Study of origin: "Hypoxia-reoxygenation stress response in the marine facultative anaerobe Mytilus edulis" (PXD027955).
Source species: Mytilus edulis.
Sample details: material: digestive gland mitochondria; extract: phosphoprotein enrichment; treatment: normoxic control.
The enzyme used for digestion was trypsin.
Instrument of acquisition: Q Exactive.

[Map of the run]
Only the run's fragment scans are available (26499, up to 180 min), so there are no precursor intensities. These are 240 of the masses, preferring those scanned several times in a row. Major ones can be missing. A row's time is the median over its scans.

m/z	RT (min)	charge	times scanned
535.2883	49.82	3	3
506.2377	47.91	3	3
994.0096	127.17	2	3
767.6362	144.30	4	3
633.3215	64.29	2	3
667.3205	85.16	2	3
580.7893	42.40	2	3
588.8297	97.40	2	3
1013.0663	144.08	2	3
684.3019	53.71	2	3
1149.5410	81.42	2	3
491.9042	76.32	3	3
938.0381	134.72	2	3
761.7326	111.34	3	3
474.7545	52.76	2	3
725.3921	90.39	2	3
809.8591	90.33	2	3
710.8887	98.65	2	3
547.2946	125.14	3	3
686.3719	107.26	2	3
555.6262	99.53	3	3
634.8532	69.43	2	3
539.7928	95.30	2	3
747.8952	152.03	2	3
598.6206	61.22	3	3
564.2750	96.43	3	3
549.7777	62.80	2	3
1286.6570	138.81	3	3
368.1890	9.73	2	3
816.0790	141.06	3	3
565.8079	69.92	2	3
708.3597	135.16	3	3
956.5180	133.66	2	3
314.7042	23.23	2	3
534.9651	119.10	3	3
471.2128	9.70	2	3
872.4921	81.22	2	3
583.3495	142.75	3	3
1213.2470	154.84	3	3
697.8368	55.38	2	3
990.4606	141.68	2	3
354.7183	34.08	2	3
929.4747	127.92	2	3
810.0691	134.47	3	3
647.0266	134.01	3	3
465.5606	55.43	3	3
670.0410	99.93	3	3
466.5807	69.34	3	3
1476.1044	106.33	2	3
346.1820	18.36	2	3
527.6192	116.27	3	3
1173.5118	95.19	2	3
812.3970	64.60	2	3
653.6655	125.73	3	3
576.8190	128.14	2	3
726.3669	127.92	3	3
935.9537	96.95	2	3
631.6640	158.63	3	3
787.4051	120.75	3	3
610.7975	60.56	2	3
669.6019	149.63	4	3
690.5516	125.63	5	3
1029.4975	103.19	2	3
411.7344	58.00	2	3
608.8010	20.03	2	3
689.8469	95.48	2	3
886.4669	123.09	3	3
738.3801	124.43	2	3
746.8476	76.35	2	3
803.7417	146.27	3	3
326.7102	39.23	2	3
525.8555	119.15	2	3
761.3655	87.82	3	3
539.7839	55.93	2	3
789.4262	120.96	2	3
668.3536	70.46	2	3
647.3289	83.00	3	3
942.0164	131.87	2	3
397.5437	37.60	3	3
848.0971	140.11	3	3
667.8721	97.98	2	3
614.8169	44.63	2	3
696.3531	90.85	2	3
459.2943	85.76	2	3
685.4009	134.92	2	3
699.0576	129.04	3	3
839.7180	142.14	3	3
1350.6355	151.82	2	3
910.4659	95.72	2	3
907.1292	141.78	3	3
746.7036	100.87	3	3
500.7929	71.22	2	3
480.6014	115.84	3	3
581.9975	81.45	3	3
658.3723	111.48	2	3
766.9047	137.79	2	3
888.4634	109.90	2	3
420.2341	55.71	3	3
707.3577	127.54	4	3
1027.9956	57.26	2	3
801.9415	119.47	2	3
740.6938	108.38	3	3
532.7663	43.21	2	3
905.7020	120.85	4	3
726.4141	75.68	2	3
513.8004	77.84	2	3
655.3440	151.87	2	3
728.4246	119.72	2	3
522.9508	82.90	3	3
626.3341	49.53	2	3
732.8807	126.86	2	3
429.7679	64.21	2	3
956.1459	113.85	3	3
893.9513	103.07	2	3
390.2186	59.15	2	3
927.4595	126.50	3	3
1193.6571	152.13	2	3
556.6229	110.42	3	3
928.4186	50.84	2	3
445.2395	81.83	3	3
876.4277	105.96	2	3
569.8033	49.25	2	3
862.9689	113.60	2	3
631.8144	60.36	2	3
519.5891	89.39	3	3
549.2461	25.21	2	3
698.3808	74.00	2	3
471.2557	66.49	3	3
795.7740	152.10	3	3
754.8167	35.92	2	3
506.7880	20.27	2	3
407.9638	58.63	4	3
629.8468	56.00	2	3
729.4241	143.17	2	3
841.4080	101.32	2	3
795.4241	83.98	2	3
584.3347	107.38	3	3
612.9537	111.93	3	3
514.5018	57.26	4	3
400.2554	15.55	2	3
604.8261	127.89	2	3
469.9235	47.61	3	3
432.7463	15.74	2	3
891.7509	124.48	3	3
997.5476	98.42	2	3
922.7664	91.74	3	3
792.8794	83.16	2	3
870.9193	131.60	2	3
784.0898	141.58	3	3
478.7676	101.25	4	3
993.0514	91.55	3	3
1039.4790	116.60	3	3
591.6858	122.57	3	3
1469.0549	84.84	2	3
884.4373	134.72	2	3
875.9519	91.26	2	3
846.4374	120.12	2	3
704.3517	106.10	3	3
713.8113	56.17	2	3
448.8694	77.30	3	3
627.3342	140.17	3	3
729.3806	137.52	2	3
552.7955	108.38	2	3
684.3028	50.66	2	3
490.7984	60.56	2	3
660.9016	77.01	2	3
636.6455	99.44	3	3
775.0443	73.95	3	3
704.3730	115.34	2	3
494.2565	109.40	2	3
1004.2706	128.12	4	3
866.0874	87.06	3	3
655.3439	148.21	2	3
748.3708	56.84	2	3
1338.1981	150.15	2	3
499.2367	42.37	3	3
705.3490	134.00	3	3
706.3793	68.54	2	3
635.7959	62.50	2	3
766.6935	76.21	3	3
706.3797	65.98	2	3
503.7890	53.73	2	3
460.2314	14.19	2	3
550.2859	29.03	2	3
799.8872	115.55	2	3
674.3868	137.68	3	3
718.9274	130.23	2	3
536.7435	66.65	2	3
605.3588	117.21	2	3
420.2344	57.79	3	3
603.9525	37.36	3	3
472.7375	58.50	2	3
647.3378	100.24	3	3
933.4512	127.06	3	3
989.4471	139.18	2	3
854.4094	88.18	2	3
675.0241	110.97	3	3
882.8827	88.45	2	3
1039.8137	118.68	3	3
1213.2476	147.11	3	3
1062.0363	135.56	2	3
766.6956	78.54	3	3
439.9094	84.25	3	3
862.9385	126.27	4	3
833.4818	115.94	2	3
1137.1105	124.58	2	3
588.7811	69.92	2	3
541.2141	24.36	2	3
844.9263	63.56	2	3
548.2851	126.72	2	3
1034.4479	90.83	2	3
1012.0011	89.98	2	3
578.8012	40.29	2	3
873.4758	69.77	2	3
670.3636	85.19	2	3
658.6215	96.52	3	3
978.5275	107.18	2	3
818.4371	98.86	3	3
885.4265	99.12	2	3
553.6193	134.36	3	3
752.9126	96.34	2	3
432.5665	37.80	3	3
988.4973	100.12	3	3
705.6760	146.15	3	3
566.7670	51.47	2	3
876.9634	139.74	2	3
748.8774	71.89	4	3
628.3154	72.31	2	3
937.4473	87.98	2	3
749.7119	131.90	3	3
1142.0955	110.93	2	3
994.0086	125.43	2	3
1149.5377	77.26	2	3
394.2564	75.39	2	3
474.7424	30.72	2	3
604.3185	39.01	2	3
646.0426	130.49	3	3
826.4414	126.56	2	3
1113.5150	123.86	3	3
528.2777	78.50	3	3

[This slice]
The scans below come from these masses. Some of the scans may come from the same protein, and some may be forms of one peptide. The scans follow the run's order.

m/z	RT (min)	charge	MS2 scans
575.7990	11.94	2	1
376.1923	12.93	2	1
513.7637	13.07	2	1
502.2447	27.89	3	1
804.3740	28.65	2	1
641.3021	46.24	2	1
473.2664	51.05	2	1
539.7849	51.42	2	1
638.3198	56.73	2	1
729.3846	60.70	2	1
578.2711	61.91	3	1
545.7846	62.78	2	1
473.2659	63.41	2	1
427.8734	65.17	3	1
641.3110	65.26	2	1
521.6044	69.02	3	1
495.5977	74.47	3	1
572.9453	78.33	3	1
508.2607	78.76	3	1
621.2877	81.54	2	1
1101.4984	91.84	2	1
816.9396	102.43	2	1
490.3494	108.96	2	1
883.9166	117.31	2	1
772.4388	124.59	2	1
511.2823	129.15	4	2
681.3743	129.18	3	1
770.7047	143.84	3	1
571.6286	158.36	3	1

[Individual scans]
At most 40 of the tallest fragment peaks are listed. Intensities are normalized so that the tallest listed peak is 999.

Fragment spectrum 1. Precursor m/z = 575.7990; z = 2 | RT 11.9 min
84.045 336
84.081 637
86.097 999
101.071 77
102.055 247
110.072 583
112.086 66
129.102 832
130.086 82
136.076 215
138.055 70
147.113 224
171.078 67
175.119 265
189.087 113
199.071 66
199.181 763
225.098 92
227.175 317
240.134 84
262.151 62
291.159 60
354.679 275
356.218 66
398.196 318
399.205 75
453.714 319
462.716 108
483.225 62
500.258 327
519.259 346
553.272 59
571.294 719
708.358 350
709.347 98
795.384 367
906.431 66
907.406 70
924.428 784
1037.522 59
Top candidate: LLESHATHSR (99%)
Source protein: Sodium/hydrogen exchanger (MEDL_48124, A0A8S3U0U7)
What each peak is: 84.045 (imm(E-H2O)), 86.097 (imm(L/I)), 102.055 (imm(E)), 110.072 (imm(H)), 112.086 (imm(R-NH3)), 175.119 (y1), 199.181 (a2), 225.098 (int. SH), 227.175 (b2), 262.151 (y2), 354.679 (y6²⁺), 356.218 (b3), 398.196 (y7²⁺), 399.205 (y3), 453.714 (y8-H2O²⁺), 462.716 (y8²⁺), 483.225 (y4-NH3), 500.258 (y4), 519.259 (y9²⁺), 571.294 (y5), 708.358 (y6), 795.384 (y7), 907.406 (y8-NH3), 924.428 (y8)

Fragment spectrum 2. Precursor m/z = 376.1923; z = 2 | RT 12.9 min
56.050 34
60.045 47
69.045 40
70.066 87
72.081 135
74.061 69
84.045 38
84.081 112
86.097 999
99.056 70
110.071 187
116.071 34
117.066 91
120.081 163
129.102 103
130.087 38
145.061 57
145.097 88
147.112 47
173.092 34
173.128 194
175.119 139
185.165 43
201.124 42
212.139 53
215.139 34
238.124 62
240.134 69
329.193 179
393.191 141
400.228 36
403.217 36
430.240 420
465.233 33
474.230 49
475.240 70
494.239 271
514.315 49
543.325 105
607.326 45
Top candidate: GSLTAM[+15.9949]R (70%); alternatively other (30%)
Source protein: Glutathione S-transferase kappa (MEDL_56366, A0A8S3UEG8), if the peptide is right
What each peak is: 60.045 (imm(S)), 74.061 (imm(T)), 86.097 (imm(L/I)), 117.066 (a2), 145.061 (b2), 175.119 (y1), 240.134 (b3-H2O), 329.193 (y3-CH4SO), 393.191 (y3), 430.240 (y4-CH4SO), 494.239 (y4), 543.325 (y5-CH4SO), 607.326 (y5)

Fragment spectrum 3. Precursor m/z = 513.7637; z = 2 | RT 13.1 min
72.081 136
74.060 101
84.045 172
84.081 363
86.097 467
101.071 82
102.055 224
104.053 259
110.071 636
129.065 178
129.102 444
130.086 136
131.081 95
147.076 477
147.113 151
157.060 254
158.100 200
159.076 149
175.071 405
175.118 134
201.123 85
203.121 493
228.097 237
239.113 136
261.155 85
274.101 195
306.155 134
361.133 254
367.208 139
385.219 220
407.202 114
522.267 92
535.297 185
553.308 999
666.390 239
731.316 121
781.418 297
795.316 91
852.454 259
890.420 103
Top candidate: SSADLPAHTK (99%)
Source protein: Acetyltransferase component of pyruvate dehydrogenase complex (MEDL_46351, A0A8S3TJ82)
What each peak is: 74.060 (imm(T)), 84.081 (imm(K-NH3)), 86.097 (imm(L/I)), 110.071 (imm(H)), 129.102 (y1-H2O), 130.086 (y1-NH3), 131.081 (int. SA-CO), 147.076 (a2), 147.113 (y1), 157.060 (b2-H2O), 159.076 (int. SA), 175.071 (b2), 228.097 (b3-H2O), 239.113 (int. HT), 274.101 (int. SAD), 306.155 (int. PAH), 361.133 (b4), 367.208 (y3-H2O), 385.219 (y3), 407.202 (int. PAHT), 535.297 (y5-H2O), 553.308 (y5), 666.390 (y6), 781.418 (y7), 852.454 (y8)

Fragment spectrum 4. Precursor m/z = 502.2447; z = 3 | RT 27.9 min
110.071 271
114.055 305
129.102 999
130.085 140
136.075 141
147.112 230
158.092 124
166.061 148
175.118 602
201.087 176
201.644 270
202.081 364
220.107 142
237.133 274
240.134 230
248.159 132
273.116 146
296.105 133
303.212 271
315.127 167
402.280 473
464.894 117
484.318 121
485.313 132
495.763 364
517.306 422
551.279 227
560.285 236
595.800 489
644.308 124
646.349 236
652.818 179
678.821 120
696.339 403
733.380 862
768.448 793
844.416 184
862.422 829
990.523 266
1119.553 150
Top candidate: [+42.0106]-ASNAEKESEDVKR (99%)
Source protein: Tryptophan--tRNA ligase, cytoplasmic (MEDL_639, A0A8S3PQD7)
What each peak is: 114.055 (b1), 158.092 (y1-NH3), 175.118 (y1), 201.087 (b2), 201.644 (y3²⁺), 202.081 (int. SN), 273.116 (int. SNA), 303.212 (y2), 315.127 (b3), 402.280 (y3), 495.763 (y8²⁺), 517.306 (y4), 551.279 (y9-H2O²⁺), 560.285 (y9²⁺), 595.800 (y10²⁺), 644.308 (y11-NH3²⁺), 646.349 (y5), 652.818 (y11²⁺), 696.339 (y12²⁺), 733.380 (y6), 844.416 (y7-H2O), 862.422 (y7), 990.523 (y8), 1119.553 (y9)

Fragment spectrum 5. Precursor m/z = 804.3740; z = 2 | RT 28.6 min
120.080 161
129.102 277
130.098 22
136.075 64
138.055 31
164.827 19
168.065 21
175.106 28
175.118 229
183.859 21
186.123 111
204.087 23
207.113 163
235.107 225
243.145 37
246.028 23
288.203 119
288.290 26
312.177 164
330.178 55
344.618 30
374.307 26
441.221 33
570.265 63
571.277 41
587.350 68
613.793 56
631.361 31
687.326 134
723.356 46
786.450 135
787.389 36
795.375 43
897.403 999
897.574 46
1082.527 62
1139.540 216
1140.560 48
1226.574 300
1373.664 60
Top candidate: YAFSGGKPTEEEHR (99%)
Source protein: Tryptophan--tRNA ligase, cytoplasmic (MEDL_639, A0A8S3PQD7)
What each peak is: 120.080 (imm(F)), 136.075 (imm(Y)), 175.118 (y1), 186.123 (int. GK), 207.113 (a2), 235.107 (b2), 243.145 (int. GGK), 312.177 (y2), 330.178 (int. SGGK), 441.221 (y3), 570.265 (y4), 613.793 (y11²⁺), 687.326 (y12²⁺), 795.375 (prec-H2O²⁺), 897.403 (y7), 1082.527 (y9), 1139.540 (y10), 1226.574 (y11), 1373.664 (y12)

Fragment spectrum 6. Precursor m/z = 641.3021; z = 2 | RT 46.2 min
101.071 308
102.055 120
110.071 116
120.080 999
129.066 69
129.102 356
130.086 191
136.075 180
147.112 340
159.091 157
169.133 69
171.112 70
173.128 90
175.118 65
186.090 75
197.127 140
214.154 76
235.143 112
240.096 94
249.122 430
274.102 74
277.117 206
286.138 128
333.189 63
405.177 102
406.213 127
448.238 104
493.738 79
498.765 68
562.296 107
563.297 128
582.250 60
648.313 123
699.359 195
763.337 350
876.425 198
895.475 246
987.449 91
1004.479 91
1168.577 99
Top candidate: FEQIDNQC[+57.0215]VK via the M+1 peak (99%)
Source protein: Uncharacterized protein (MEDL_28858, A0A8S3S6W9)
What each peak is: 101.071 (imm(Q)), 102.055 (imm(E)), 120.080 (imm(F)), 129.102 (y1-H2O), 130.086 (y1-NH3), 147.112 (y1), 249.122 (a2), 277.117 (b2), 405.177 (b3), 406.213 (y3), 493.738 (y8-H2O²⁺), 648.313 (y5), 763.337 (y6), 876.425 (y7), 987.449 (y8-NH3), 1004.479 (y8)

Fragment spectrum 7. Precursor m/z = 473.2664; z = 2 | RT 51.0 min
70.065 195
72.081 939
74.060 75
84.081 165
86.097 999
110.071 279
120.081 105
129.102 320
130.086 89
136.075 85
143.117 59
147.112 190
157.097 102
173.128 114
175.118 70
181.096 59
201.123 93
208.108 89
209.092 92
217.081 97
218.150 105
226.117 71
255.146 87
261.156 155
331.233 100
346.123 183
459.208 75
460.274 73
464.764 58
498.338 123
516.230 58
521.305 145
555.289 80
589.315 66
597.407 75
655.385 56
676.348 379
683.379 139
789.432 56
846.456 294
Top candidate: VGISEEIAK (99%)
Source protein: Glutathione S-transferase kappa (MEDL_56366, A0A8S3UEG8)
What each peak is: 72.081 (imm(V)), 84.081 (imm(K-NH3)), 86.097 (imm(L/I)), 129.102 (a2), 130.086 (y1-NH3), 147.112 (y1), 157.097 (b2), 201.123 (y2-NH3), 217.081 (int. SE), 218.150 (y2), 331.233 (y3), 346.123 (int. SEE), 459.208 (int. ISEE), 460.274 (y4), 589.315 (y5), 676.348 (y6), 789.432 (y7), 846.456 (y8)

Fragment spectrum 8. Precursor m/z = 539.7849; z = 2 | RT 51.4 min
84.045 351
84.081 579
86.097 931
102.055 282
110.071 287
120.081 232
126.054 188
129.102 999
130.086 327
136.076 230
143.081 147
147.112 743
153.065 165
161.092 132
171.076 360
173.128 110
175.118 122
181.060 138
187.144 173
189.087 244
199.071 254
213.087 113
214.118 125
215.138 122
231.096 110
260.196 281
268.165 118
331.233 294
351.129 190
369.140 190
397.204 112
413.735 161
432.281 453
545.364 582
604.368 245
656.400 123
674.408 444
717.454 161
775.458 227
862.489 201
Top candidate: ESSTELTALK (99%)
Source protein: HUGT (MEDL_42538, A0A8S3T7P7)
What each peak is: 84.045 (imm(E-H2O)), 84.081 (imm(K-NH3)), 86.097 (imm(L/I)), 102.055 (a1), 129.102 (y1-H2O), 130.086 (y1-NH3), 147.112 (y1), 187.144 (int. LT-CO), 189.087 (a2), 199.071 (b2-H2O), 213.087 (int. TE-H2O), 215.138 (int. LT), 231.096 (int. TE), 260.196 (y2), 331.233 (y3), 432.281 (y4), 545.364 (y5), 656.400 (y6-H2O), 674.408 (y6), 775.458 (y7), 862.489 (y8)

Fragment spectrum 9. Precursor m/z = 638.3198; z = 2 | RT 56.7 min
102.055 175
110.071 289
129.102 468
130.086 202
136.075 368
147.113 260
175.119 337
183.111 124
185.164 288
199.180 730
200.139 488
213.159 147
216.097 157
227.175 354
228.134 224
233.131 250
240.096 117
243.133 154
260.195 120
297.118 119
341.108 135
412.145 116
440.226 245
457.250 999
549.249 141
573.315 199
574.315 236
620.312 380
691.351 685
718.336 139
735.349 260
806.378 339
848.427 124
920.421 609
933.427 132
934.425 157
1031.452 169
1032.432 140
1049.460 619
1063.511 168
Top candidate: LLENDAYPNAR (99%)
Source protein: Ion transport domain-containing protein (MEDL_19709, A0A8S3RK18)
What each peak is: 102.055 (imm(E)), 136.075 (imm(Y)), 175.119 (y1), 199.180 (a2), 227.175 (b2), 243.133 (int. LE), 440.226 (y4-NH3), 457.250 (y4), 620.312 (y5), 691.351 (y6), 806.378 (y7), 920.421 (y8), 1031.452 (y9-H2O), 1032.432 (y9-NH3), 1049.460 (y9)

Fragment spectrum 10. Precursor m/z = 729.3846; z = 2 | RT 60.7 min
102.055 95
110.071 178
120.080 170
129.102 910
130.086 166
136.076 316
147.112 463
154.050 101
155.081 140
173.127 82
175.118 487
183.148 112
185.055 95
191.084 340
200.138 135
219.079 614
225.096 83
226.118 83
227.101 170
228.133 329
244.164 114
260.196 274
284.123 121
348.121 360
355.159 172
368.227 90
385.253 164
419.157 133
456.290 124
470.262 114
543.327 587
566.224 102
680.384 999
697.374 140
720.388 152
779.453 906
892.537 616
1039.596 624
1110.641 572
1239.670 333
Top candidate: M[+15.9949]AEAFIVHSAPIR (99%)
Source protein: HUGT (MEDL_42538, A0A8S3T7P7)
What each peak is: 102.055 (imm(E)), 110.071 (imm(H)), 120.080 (imm(F)), 155.081 (b2-CH4SO), 175.118 (y1), 191.084 (a2), 219.079 (b2), 225.096 (int. HS), 284.123 (b3-CH4SO), 348.121 (b3), 355.159 (b4-CH4SO), 368.227 (y3-NH3), 385.253 (y3), 419.157 (b4), 456.290 (y4), 543.327 (y5), 566.224 (b5), 680.384 (y6), 720.388 (prec-H2O²⁺), 779.453 (y7), 892.537 (y8), 1039.596 (y9), 1110.641 (y10), 1239.670 (y11)

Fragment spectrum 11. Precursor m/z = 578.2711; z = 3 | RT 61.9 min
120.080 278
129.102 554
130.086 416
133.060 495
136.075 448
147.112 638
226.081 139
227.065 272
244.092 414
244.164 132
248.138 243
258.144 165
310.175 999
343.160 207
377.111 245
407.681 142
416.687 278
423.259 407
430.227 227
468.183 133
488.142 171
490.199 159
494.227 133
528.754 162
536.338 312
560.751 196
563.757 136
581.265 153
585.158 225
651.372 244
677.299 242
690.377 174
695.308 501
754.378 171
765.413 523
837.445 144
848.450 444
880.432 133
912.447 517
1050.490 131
Top candidate: HTDNINHFFIAM[+15.9949]EK (90%)
Source protein: IQGAP1 (MEDL_1903, A0A8S3PRI4)
What each peak is: 120.080 (imm(F)), 129.102 (y1-H2O), 130.086 (y1-NH3), 147.112 (y1), 226.081 (b4-NH3²⁺), 258.144 (y2-H2O), 343.160 (int. DNI), 407.681 (b7-H2O²⁺), 416.687 (b7²⁺), 430.227 (y4-CH4SO), 468.183 (b4), 494.227 (y4), 563.757 (b9²⁺), 581.265 (b5), 677.299 (b6-H2O), 690.377 (y6-CH4SO), 695.308 (b6), 754.378 (y6), 837.445 (y7-CH4SO)

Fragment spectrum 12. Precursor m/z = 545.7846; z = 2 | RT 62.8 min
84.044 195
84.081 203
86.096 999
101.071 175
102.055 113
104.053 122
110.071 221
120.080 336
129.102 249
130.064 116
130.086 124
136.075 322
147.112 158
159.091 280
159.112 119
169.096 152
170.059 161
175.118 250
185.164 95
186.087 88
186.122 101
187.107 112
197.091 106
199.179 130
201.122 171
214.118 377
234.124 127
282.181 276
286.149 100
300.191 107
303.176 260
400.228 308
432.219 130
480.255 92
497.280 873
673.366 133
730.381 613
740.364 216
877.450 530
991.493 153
Top candidate: VNFGQLEQR (70%); alternatively VNFGQIEQR (25%)
These differ only by I and L, which have the same mass.
Source protein: Uncharacterized protein (MEDL_28858, A0A8S3S6W9)
What each peak is (top candidate): 84.044 (imm(E-H2O)), 86.096 (imm(L/I)), 101.071 (imm(Q)), 102.055 (imm(E)), 120.080 (imm(F)), 175.118 (y1), 186.087 (int. GQ), 186.122 (a2), 197.091 (b2-NH3), 214.118 (b2), 286.149 (y2-NH3), 303.176 (y2), 432.219 (y3), 673.366 (y5), 730.381 (y6), 877.450 (y7), 991.493 (y8)
Probably mixed in: VSLVYGQM[+15.9949]NEPPGAR [z=3] - 187.107 (b2), 300.191 (b3), 400.228 (y4), 497.280 (y5), 740.364 (y7)

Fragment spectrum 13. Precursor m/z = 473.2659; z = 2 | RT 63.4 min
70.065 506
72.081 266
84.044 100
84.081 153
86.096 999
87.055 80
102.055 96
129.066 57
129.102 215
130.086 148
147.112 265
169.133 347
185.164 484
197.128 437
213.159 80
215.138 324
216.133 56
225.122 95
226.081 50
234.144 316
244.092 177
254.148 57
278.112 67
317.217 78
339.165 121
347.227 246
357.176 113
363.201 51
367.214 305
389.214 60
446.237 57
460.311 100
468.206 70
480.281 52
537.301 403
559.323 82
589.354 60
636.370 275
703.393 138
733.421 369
Top candidate: ELNEILSK (99%)
Source protein: Acetyltransferase component of pyruvate dehydrogenase complex (MEDL_46351, A0A8S3TJ82)
What each peak is: 84.044 (imm(E-H2O)), 84.081 (imm(K-NH3)), 86.096 (imm(L/I)), 87.055 (imm(N)), 102.055 (a1), 129.102 (y1-H2O), 130.086 (y1-NH3), 147.112 (y1), 215.138 (a2), 216.133 (y2-H2O), 225.122 (b2-H2O), 234.144 (y2), 339.165 (b3-H2O), 347.227 (y3), 357.176 (b3), 460.311 (y4), 468.206 (b4-H2O), 589.354 (y5), 703.393 (y6)

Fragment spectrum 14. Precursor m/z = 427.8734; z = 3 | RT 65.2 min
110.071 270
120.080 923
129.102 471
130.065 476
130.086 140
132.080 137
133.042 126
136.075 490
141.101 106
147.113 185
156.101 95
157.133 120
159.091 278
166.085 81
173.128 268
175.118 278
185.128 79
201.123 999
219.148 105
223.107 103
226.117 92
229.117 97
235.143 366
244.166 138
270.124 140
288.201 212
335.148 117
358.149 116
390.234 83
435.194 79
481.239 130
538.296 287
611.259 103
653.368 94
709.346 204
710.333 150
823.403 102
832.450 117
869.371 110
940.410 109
Top candidate: DIIAC[+57.0215]GFDKDK (90%)
Source protein: Tryptophan--tRNA ligase, cytoplasmic (MEDL_639, A0A8S3PQD7)
What each peak is: 120.080 (imm(F)), 129.102 (y1-H2O), 130.086 (y1-NH3), 133.042 (imm(C(cam))), 147.113 (y1), 201.123 (a2), 229.117 (b2), 390.234 (y3), 435.194 (y7²⁺), 709.346 (y6), 869.371 (y7), 940.410 (y8)

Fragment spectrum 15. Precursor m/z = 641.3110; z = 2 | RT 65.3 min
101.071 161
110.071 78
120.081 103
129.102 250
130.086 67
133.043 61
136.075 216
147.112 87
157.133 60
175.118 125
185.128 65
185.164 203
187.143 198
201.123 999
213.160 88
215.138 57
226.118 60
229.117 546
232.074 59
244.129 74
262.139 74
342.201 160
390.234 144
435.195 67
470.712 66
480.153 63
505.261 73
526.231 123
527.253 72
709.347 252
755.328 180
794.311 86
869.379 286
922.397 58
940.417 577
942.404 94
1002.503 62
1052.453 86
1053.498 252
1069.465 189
The same neutral mass as scan 14, at another charge and at about the same time. The peaks in common include that scan's b2, y1, y3, y6, y7, y7²⁺ and y8.
Top candidate: DIIAC[+57.0215]GFDKDK (99%)
Source protein: Tryptophan--tRNA ligase, cytoplasmic (MEDL_639, A0A8S3PQD7)
What each peak is: 120.081 (imm(F)), 129.102 (y1-H2O), 130.086 (y1-NH3), 133.043 (imm(C(cam))), 147.112 (y1), 157.133 (int. IA-CO), 185.128 (int. IA), 201.123 (a2), 229.117 (b2), 232.074 (int. AC[+57.0215]), 244.129 (y2-H2O), 262.139 (y2), 342.201 (b3), 390.234 (y3), 435.195 (y7²⁺), 470.712 (y8²⁺), 480.153 (int. C[+57.0215]GFD), 505.261 (y4), 527.253 (y9²⁺), 709.347 (y6), 869.379 (y7), 922.397 (y8-H2O), 940.417 (y8), 1053.498 (y9)

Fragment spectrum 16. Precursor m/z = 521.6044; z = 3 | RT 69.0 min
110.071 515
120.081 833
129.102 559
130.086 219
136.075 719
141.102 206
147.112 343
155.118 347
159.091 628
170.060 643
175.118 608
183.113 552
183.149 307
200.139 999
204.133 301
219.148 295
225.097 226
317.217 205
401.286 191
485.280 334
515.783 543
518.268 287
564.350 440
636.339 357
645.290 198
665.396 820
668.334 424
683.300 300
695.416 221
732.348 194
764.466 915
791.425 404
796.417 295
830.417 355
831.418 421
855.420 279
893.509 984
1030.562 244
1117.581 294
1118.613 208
Top candidate: NLAM[+15.9949]SHEVTYLLR (99%)
Source protein: HUGT (MEDL_42538, A0A8S3T7P7)
What each peak is: 110.071 (imm(H)), 136.075 (imm(Y)), 175.118 (y1), 200.139 (a2), 225.097 (int. SH), 401.286 (y3), 515.783 (y8²⁺), 564.350 (y4), 636.339 (y11-CH4SO²⁺), 665.396 (y5), 668.334 (y11²⁺), 764.466 (y6), 893.509 (y7), 1030.562 (y8), 1117.581 (y9)

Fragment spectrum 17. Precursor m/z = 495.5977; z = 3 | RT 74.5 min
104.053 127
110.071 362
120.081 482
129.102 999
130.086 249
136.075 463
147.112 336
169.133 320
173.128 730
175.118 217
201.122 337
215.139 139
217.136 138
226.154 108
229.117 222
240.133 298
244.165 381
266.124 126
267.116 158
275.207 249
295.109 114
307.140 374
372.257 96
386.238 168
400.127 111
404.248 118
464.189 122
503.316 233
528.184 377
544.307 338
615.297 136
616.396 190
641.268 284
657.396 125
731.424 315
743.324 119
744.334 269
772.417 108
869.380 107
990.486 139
Top candidate: DM[+15.9949]HQILDLVEKK (99%)
Source protein: Tryptophan--tRNA ligase, cytoplasmic (MEDL_639, A0A8S3PQD7)
What each peak is: 104.053 (imm(M)), 110.071 (imm(H)), 129.102 (y1-H2O), 130.086 (y1-NH3), 147.112 (y1), 275.207 (y2), 386.238 (y3-H2O), 400.127 (b3), 404.248 (y3), 464.189 (b4-CH4SO), 503.316 (y4), 528.184 (b4), 616.396 (y5), 641.268 (b5), 731.424 (y6), 869.380 (b7)
Probably mixed in: TVM[+15.9949]FSMDLGDKPK [z=3] - 201.122 (b2), 244.165 (y2), 372.257 (y3), 544.307 (y5), 772.417 (y7), 990.486 (y9)

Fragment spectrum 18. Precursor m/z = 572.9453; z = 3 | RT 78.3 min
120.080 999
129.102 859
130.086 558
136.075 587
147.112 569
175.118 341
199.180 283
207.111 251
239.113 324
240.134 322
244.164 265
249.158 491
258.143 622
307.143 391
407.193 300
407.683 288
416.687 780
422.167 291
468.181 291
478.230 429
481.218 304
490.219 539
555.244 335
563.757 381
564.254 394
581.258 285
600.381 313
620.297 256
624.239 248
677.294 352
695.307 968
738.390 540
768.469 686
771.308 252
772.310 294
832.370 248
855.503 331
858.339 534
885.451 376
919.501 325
Against scan 11, this peptide measures about 15.98 Da lighter. Recurring here: scan 11's b4, b6, b7²⁺, b9²⁺ and y1. Shifted by that mass: scan 11's y6 to 738.390.
Top candidate: HTDNINHFFIAMEK (99%)
Source protein: IQGAP1 (MEDL_1903, A0A8S3PRI4)
What each peak is: 120.080 (imm(F)), 129.102 (y1-H2O), 130.086 (y1-NH3), 147.112 (y1), 239.113 (b2), 258.143 (y2-H2O), 407.193 (y3), 407.683 (b7-H2O²⁺), 416.687 (b7²⁺), 468.181 (b4), 478.230 (y4), 481.218 (b8-H2O²⁺), 490.219 (b8²⁺), 555.244 (b9-NH3²⁺), 563.757 (b9²⁺), 564.254 (b9²⁺ iso1), 620.297 (b10²⁺), 677.294 (b6-H2O), 695.307 (b6), 738.390 (y6), 832.370 (b7), 885.451 (y7)

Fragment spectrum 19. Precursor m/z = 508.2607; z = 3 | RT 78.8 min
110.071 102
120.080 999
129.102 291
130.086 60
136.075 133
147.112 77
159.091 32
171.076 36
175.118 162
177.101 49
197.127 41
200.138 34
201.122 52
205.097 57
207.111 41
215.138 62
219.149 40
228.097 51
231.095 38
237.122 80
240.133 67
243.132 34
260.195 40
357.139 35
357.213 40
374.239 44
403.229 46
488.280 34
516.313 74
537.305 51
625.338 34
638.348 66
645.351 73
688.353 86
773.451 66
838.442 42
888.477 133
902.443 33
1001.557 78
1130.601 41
Top candidate: FGSTEIDKELIDR (99%)
Source protein: Tryptophan--tRNA ligase, cytoplasmic (MEDL_639, A0A8S3PQD7)
What each peak is: 120.080 (imm(F)), 175.118 (y1), 177.101 (a2), 205.097 (b2), 215.138 (int. EI-CO), 231.095 (int. TE), 243.132 (int. EI), 357.213 (int. IDK), 403.229 (y3), 516.313 (y4), 645.351 (y5), 688.353 (y12²⁺), 773.451 (y6), 888.477 (y7), 1001.557 (y8), 1130.601 (y9)

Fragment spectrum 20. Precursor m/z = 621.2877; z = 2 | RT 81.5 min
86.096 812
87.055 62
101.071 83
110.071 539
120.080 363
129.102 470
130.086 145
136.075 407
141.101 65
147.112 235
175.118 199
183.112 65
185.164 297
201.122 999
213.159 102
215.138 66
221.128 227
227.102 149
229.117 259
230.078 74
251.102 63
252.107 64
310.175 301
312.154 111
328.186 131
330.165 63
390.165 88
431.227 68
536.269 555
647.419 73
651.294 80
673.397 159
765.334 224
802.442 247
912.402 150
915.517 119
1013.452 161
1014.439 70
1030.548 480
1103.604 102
Top candidate: DLTFNDPEYK (99%)
Source protein: PCSK5 (MEDL_50025, A0A8S3TVE2)
What each peak is: 86.096 (imm(L/I)), 87.055 (imm(N)), 120.080 (imm(F)), 129.102 (y1-H2O), 130.086 (y1-NH3), 136.075 (imm(Y)), 147.112 (y1), 201.122 (a2), 215.138 (int. LT), 227.102 (int. PE), 229.117 (b2), 230.078 (int. ND), 310.175 (y2), 312.154 (b3-H2O), 330.165 (b3), 390.165 (int. PEY), 536.269 (y4), 651.294 (y5), 765.334 (y6), 912.402 (y7), 1013.452 (y8)

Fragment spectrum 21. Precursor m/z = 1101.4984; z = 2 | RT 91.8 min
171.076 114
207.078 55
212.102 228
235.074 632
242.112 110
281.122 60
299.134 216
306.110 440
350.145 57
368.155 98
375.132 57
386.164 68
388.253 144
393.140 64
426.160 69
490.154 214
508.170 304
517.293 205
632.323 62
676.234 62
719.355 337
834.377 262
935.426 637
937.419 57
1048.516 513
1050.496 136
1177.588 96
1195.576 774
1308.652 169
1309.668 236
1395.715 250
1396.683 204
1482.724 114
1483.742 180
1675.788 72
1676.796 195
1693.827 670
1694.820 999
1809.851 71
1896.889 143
Top candidate: M[+15.9949]SASDPNSSIFLTDSDEQIK via the M+1 peak (95%); alternatively M[+15.9949]SASDPN[+0.9840]SSIFLTDSDEQIK (5%)
Deamidation and a 13C precursor both add about 1 Da.
Source protein: Tryptophan--tRNA ligase, cytoplasmic (MEDL_639, A0A8S3PQD7)
What each peak is (top candidate): 171.076 (b2-CH4SO), 207.078 (a2), 212.102 (int. PN), 235.074 (b2), 242.112 (b3-CH4SO), 281.122 (int. PNS-H2O), 299.134 (int. PNS), 306.110 (b3), 375.132 (b4-H2O), 386.164 (int. PNSS), 388.253 (y3), 393.140 (b4), 490.154 (b5-H2O), 508.170 (b5), 517.293 (y4), 632.323 (y5), 719.355 (y6), 834.377 (y7), 935.426 (y8), 1048.516 (y9), 1177.588 (y10-H2O), 1195.576 (y10), 1308.652 (y11), 1395.715 (y12), 1482.724 (y13), 1675.788 (y15-H2O), 1676.796 (y15-NH3), 1693.827 (y15), 1694.820 (y15 iso1)

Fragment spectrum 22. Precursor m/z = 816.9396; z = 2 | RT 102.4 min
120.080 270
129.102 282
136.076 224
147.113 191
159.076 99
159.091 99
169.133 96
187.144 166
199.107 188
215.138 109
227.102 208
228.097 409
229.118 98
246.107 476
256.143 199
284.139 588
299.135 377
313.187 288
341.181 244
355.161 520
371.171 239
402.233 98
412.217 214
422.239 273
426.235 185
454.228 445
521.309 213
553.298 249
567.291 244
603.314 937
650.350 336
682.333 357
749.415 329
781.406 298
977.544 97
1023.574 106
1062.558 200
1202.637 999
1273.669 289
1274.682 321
Top candidate: SGTIAPEQVVEVFQK via the M+1 peak (99%)
Source protein: HUGT (MEDL_42538, A0A8S3T7P7)
What each peak is: 120.080 (imm(F)), 129.102 (y1-H2O), 147.113 (y1), 228.097 (b3-H2O), 246.107 (b3), 341.181 (b4-H2O), 355.161 (int. PEQ), 412.217 (b5-H2O), 422.239 (y3), 454.228 (int. PEQV), 521.309 (y4), 553.298 (y9²⁺), 650.350 (y5), 749.415 (y6), 1202.637 (y10), 1273.669 (y11), 1274.682 (y11 iso1)

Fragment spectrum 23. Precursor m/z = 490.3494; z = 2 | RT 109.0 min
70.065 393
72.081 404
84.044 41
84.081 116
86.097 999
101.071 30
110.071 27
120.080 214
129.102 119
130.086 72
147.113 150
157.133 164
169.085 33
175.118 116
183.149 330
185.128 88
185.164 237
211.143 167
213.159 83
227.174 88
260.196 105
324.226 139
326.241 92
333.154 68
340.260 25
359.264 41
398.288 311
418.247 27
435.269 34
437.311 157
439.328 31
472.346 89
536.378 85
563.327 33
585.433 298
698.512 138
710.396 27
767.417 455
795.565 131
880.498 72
Top candidate: LAPILLVLK (98%)
Source protein: HUGT (MEDL_42538, A0A8S3T7P7)
What each peak is: 70.065 (imm(P)), 72.081 (imm(V)), 84.081 (imm(K-NH3)), 86.097 (imm(L/I)), 129.102 (y1-H2O), 130.086 (y1-NH3), 147.113 (y1), 157.133 (a2), 183.149 (int. PI-CO), 185.128 (b2), 185.164 (int. LV-CO), 211.143 (int. PI), 213.159 (int. LV), 227.174 (int. IL), 260.196 (y2), 324.226 (int. PIL), 326.241 (int. LLV), 340.260 (int. ILL), 359.264 (y3), 398.288 (y7²⁺), 437.311 (int. PILL), 439.328 (int. ILLV), 472.346 (y4), 536.378 (int. PILLV), 585.433 (y5), 698.512 (y6), 795.565 (y7)

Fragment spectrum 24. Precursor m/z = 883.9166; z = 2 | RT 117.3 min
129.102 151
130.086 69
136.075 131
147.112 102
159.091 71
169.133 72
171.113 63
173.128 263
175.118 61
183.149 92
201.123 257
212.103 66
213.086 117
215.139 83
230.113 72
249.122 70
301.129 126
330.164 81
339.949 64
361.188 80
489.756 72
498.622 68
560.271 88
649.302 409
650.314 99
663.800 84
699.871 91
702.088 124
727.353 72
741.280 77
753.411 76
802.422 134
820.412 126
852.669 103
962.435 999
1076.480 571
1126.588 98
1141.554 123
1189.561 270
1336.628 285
Top candidate: SLETFLNPTDSWNSR (99%)
Source protein: TEP1 (MEDL_55898, A0A8S3UBV9)
What each peak is: 159.091 (imm(W)), 173.128 (a2), 175.118 (y1), 201.123 (b2), 212.103 (int. NP), 249.122 (int. TF), 301.129 (int. WN), 330.164 (b3), 560.271 (b5-H2O), 649.302 (y5), 962.435 (y8), 1076.480 (y9), 1189.561 (y10), 1336.628 (y11)

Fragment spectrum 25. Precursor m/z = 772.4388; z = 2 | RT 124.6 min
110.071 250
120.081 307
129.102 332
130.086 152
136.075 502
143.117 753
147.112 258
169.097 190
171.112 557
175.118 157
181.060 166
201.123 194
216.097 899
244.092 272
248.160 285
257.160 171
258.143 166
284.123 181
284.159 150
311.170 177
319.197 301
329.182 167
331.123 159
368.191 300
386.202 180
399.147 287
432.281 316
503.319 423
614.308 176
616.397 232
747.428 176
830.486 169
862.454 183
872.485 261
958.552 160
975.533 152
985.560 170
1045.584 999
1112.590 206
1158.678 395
Top candidate: GLSQISQDVLALATK (99%)
Source protein: Acetyltransferase component of pyruvate dehydrogenase complex (MEDL_46351, A0A8S3TJ82)
What each peak is: 129.102 (y1-H2O), 130.086 (y1-NH3), 143.117 (a2), 147.112 (y1), 171.112 (b2), 201.123 (int. LS), 216.097 (int. SQ), 244.092 (int. QD), 248.160 (y2), 258.143 (b3), 311.170 (int. LSQ-H2O), 319.197 (y3), 329.182 (int. LSQ), 331.123 (int. SQD), 368.191 (b4-H2O), 386.202 (b4), 432.281 (y4), 503.319 (y5), 616.397 (y6), 830.486 (y8), 958.552 (y9), 1045.584 (y10), 1112.590 (b11), 1158.678 (y11)

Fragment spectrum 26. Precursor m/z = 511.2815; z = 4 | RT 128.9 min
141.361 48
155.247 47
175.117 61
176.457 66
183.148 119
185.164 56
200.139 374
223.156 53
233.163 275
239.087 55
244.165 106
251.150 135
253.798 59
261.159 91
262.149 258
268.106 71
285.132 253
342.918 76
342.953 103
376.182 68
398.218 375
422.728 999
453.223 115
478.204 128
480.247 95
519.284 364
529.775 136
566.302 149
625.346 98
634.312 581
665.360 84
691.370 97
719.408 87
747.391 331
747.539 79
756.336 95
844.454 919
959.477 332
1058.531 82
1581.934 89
Top candidate: NIFHLVFIVDPLDKESR (99%)
Source protein: HUGT (MEDL_42538, A0A8S3T7P7)
What each peak is: 175.117 (y1), 200.139 (a2), 223.156 (int. HL-CO), 233.163 (int. IF-CO), 251.150 (int. HL), 261.159 (int. IF), 262.149 (y2), 285.132 (int. FH), 398.218 (int. IFH), 422.728 (y7²⁺), 480.247 (y8²⁺), 519.284 (y4), 529.775 (y9²⁺), 625.346 (b5), 634.312 (y5), 747.391 (y6), 844.454 (y7), 959.477 (y8), 1058.531 (y9)

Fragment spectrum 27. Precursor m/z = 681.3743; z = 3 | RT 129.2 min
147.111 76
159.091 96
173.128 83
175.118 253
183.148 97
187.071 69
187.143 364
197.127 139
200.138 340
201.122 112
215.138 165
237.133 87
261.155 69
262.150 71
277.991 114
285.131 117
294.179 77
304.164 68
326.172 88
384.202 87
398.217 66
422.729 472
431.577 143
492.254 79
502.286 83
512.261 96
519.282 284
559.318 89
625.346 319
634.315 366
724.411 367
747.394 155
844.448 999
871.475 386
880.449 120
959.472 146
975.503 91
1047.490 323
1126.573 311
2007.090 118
The same neutral mass as scan 26, at another charge and at about the same time. Shared peaks include scan 26's y1, y2, y4, y5, y6, y7, y7²⁺ and y8.
Top candidate: NIFHLVFIVDPLDKESR (99%)
Source protein: HUGT (MEDL_42538, A0A8S3T7P7)
What each peak is: 175.118 (y1), 200.138 (a2), 262.150 (y2), 285.131 (int. FH), 326.172 (int. DPL), 398.217 (int. IFH), 422.729 (y7²⁺), 512.261 (b4), 519.282 (y4), 625.346 (b5), 634.315 (y5), 724.411 (b6), 747.394 (y6), 844.448 (y7), 871.475 (b7), 959.472 (y8)

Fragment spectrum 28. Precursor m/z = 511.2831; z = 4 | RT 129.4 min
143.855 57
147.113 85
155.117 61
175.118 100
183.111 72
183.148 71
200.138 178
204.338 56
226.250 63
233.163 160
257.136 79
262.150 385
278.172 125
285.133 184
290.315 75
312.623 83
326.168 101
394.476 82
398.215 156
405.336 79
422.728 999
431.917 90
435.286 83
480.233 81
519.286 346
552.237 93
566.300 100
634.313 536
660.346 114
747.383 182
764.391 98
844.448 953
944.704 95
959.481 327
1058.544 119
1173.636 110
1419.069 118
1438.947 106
Same neutral mass as scan 27, in a different charge state and at about the same time. Shared peaks include scan 27's y1, y2, y4, y5, y7, y7²⁺ and y8.
Top candidate: NIFHLVFIVDPLDKESR (90%)
Source protein: HUGT (MEDL_42538, A0A8S3T7P7)
What each peak is: 175.118 (y1), 200.138 (a2), 257.136 (int. FH-CO), 262.150 (y2), 285.133 (int. FH), 326.168 (int. DPL), 398.215 (int. IFH), 422.728 (y7²⁺), 519.286 (y4), 634.313 (y5), 844.448 (y7), 959.481 (y8), 1058.544 (y9)

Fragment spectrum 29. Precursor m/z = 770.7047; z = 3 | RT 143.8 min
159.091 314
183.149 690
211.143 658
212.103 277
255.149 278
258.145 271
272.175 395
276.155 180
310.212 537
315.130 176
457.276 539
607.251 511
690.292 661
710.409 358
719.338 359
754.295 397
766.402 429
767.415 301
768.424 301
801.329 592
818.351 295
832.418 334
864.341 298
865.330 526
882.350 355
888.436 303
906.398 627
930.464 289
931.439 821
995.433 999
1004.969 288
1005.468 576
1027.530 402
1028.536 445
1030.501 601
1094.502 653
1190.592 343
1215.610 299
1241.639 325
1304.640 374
Top candidate: WLQDTFDVPLVIQM[+15.9949]TDDEK via the M+1 peak (90%)
Source protein: Tryptophan--tRNA ligase, cytoplasmic (MEDL_639, A0A8S3PQD7)
What each peak is: 159.091 (imm(W)), 258.145 (y2-H2O), 272.175 (a2), 276.155 (y2), 310.212 (int. VPL), 607.251 (y5), 690.292 (y6-CH4SO), 754.295 (y6), 818.351 (y7-CH4SO), 864.341 (y7-H2O), 865.330 (y7-NH3), 882.350 (y7), 906.398 (b7), 931.439 (y8-CH4SO), 995.433 (y8), 1005.468 (b8), 1030.501 (y9-CH4SO), 1094.502 (y9), 1215.610 (b10), 1304.640 (y11)

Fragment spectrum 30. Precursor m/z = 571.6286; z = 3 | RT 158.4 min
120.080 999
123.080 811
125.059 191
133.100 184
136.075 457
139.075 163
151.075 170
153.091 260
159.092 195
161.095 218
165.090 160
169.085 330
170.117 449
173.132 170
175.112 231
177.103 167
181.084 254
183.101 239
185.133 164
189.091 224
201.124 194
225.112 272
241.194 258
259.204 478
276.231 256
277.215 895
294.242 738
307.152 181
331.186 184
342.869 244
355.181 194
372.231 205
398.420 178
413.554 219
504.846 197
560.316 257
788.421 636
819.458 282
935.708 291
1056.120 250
Top candidate: not identified

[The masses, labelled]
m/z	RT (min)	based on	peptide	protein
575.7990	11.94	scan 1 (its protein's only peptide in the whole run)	LLESHATHSR	Sodium/hydrogen exchanger (A0A8S3U0U7) (rests on one peptide)
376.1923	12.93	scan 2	GSLTAM[+15.9949]R (uncertain)	Glutathione S-transferase kappa (A0A8S3UEG8), if the peptide is right
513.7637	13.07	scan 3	SSADLPAHTK	Acetyltransferase component of pyruvate dehydrogenase complex (A0A8S3TJ82)
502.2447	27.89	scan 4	[+42.0106]-ASNAEKESEDVKR	Tryptophan--tRNA ligase, cytoplasmic (A0A8S3PQD7)
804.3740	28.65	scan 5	YAFSGGKPTEEEHR	Tryptophan--tRNA ligase, cytoplasmic (A0A8S3PQD7)
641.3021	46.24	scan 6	FEQIDNQC[+57.0215]VK via the M+1 peak	Uncharacterized protein (A0A8S3S6W9)
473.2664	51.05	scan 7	VGISEEIAK	Glutathione S-transferase kappa (A0A8S3UEG8)
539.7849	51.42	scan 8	ESSTELTALK	HUGT (A0A8S3T7P7)
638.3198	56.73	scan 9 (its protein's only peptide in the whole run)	LLENDAYPNAR	Ion transport domain-containing protein (A0A8S3RK18) (rests on one peptide)
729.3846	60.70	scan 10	M[+15.9949]AEAFIVHSAPIR	HUGT (A0A8S3T7P7)
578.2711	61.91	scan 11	HTDNINHFFIAM[+15.9949]EK	IQGAP1 (A0A8S3PRI4)
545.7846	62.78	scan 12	VNFGQLEQR (I or L uncertain)	Uncharacterized protein (A0A8S3S6W9)
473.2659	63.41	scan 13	ELNEILSK	Acetyltransferase component of pyruvate dehydrogenase complex (A0A8S3TJ82)
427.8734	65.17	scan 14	DIIAC[+57.0215]GFDKDK	Tryptophan--tRNA ligase, cytoplasmic (A0A8S3PQD7)
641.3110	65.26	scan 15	DIIAC[+57.0215]GFDKDK	Tryptophan--tRNA ligase, cytoplasmic (A0A8S3PQD7)
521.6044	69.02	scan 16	NLAM[+15.9949]SHEVTYLLR	HUGT (A0A8S3T7P7)
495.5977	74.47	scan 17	DM[+15.9949]HQILDLVEKK	Tryptophan--tRNA ligase, cytoplasmic (A0A8S3PQD7)
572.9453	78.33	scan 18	HTDNINHFFIAMEK	IQGAP1 (A0A8S3PRI4)
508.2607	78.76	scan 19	FGSTEIDKELIDR	Tryptophan--tRNA ligase, cytoplasmic (A0A8S3PQD7)
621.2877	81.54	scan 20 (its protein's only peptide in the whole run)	DLTFNDPEYK	PCSK5 (A0A8S3TVE2) (rests on one peptide)
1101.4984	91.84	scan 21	M[+15.9949]SASDPNSSIFLTDSDEQIK via the M+1 peak	Tryptophan--tRNA ligase, cytoplasmic (A0A8S3PQD7)
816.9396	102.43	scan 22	SGTIAPEQVVEVFQK via the M+1 peak	HUGT (A0A8S3T7P7)
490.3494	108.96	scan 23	LAPILLVLK	HUGT (A0A8S3T7P7)
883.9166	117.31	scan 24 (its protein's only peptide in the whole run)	SLETFLNPTDSWNSR	TEP1 (A0A8S3UBV9) (rests on one peptide)
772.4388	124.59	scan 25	GLSQISQDVLALATK	Acetyltransferase component of pyruvate dehydrogenase complex (A0A8S3TJ82)
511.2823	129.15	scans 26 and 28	NIFHLVFIVDPLDKESR	HUGT (A0A8S3T7P7)
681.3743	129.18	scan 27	NIFHLVFIVDPLDKESR	HUGT (A0A8S3T7P7)
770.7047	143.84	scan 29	WLQDTFDVPLVIQM[+15.9949]TDDEK via the M+1 peak	Tryptophan--tRNA ligase, cytoplasmic (A0A8S3PQD7)
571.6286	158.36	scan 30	no label	-

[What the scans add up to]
- Scans 3, 13 and 25: 3 peptides of Acetyltransferase component of pyruvate dehydrogenase complex (MEDL_46351, A0A8S3TJ82). These scans cover residues 60-69, 314-321 and 385-399 of its 495 residues.
- Scans 4, 5, 14, 15, 17, 19, 21 and 29: 7 peptides of Tryptophan--tRNA ligase, cytoplasmic (MEDL_639, A0A8S3PQD7). These scans cover residues 2-14, 46-58, 81-92, 121-139, 160-170, 289-308 and 314-327 of its 409 residues.
- Scans 6 and 12: 2 peptides of Uncharacterized protein (MEDL_28858, A0A8S3S6W9). These scans cover residues 113-121 and 241-250 of its 401 residues.
- Scans 8, 10, 16, 22, 23, 26, 27 and 28: 6 peptides of HUGT (MEDL_42538, A0A8S3T7P7). These scans cover residues 172-184, 265-274, 450-466, 471-483, 535-549 and 950-958 of its 1215 residues.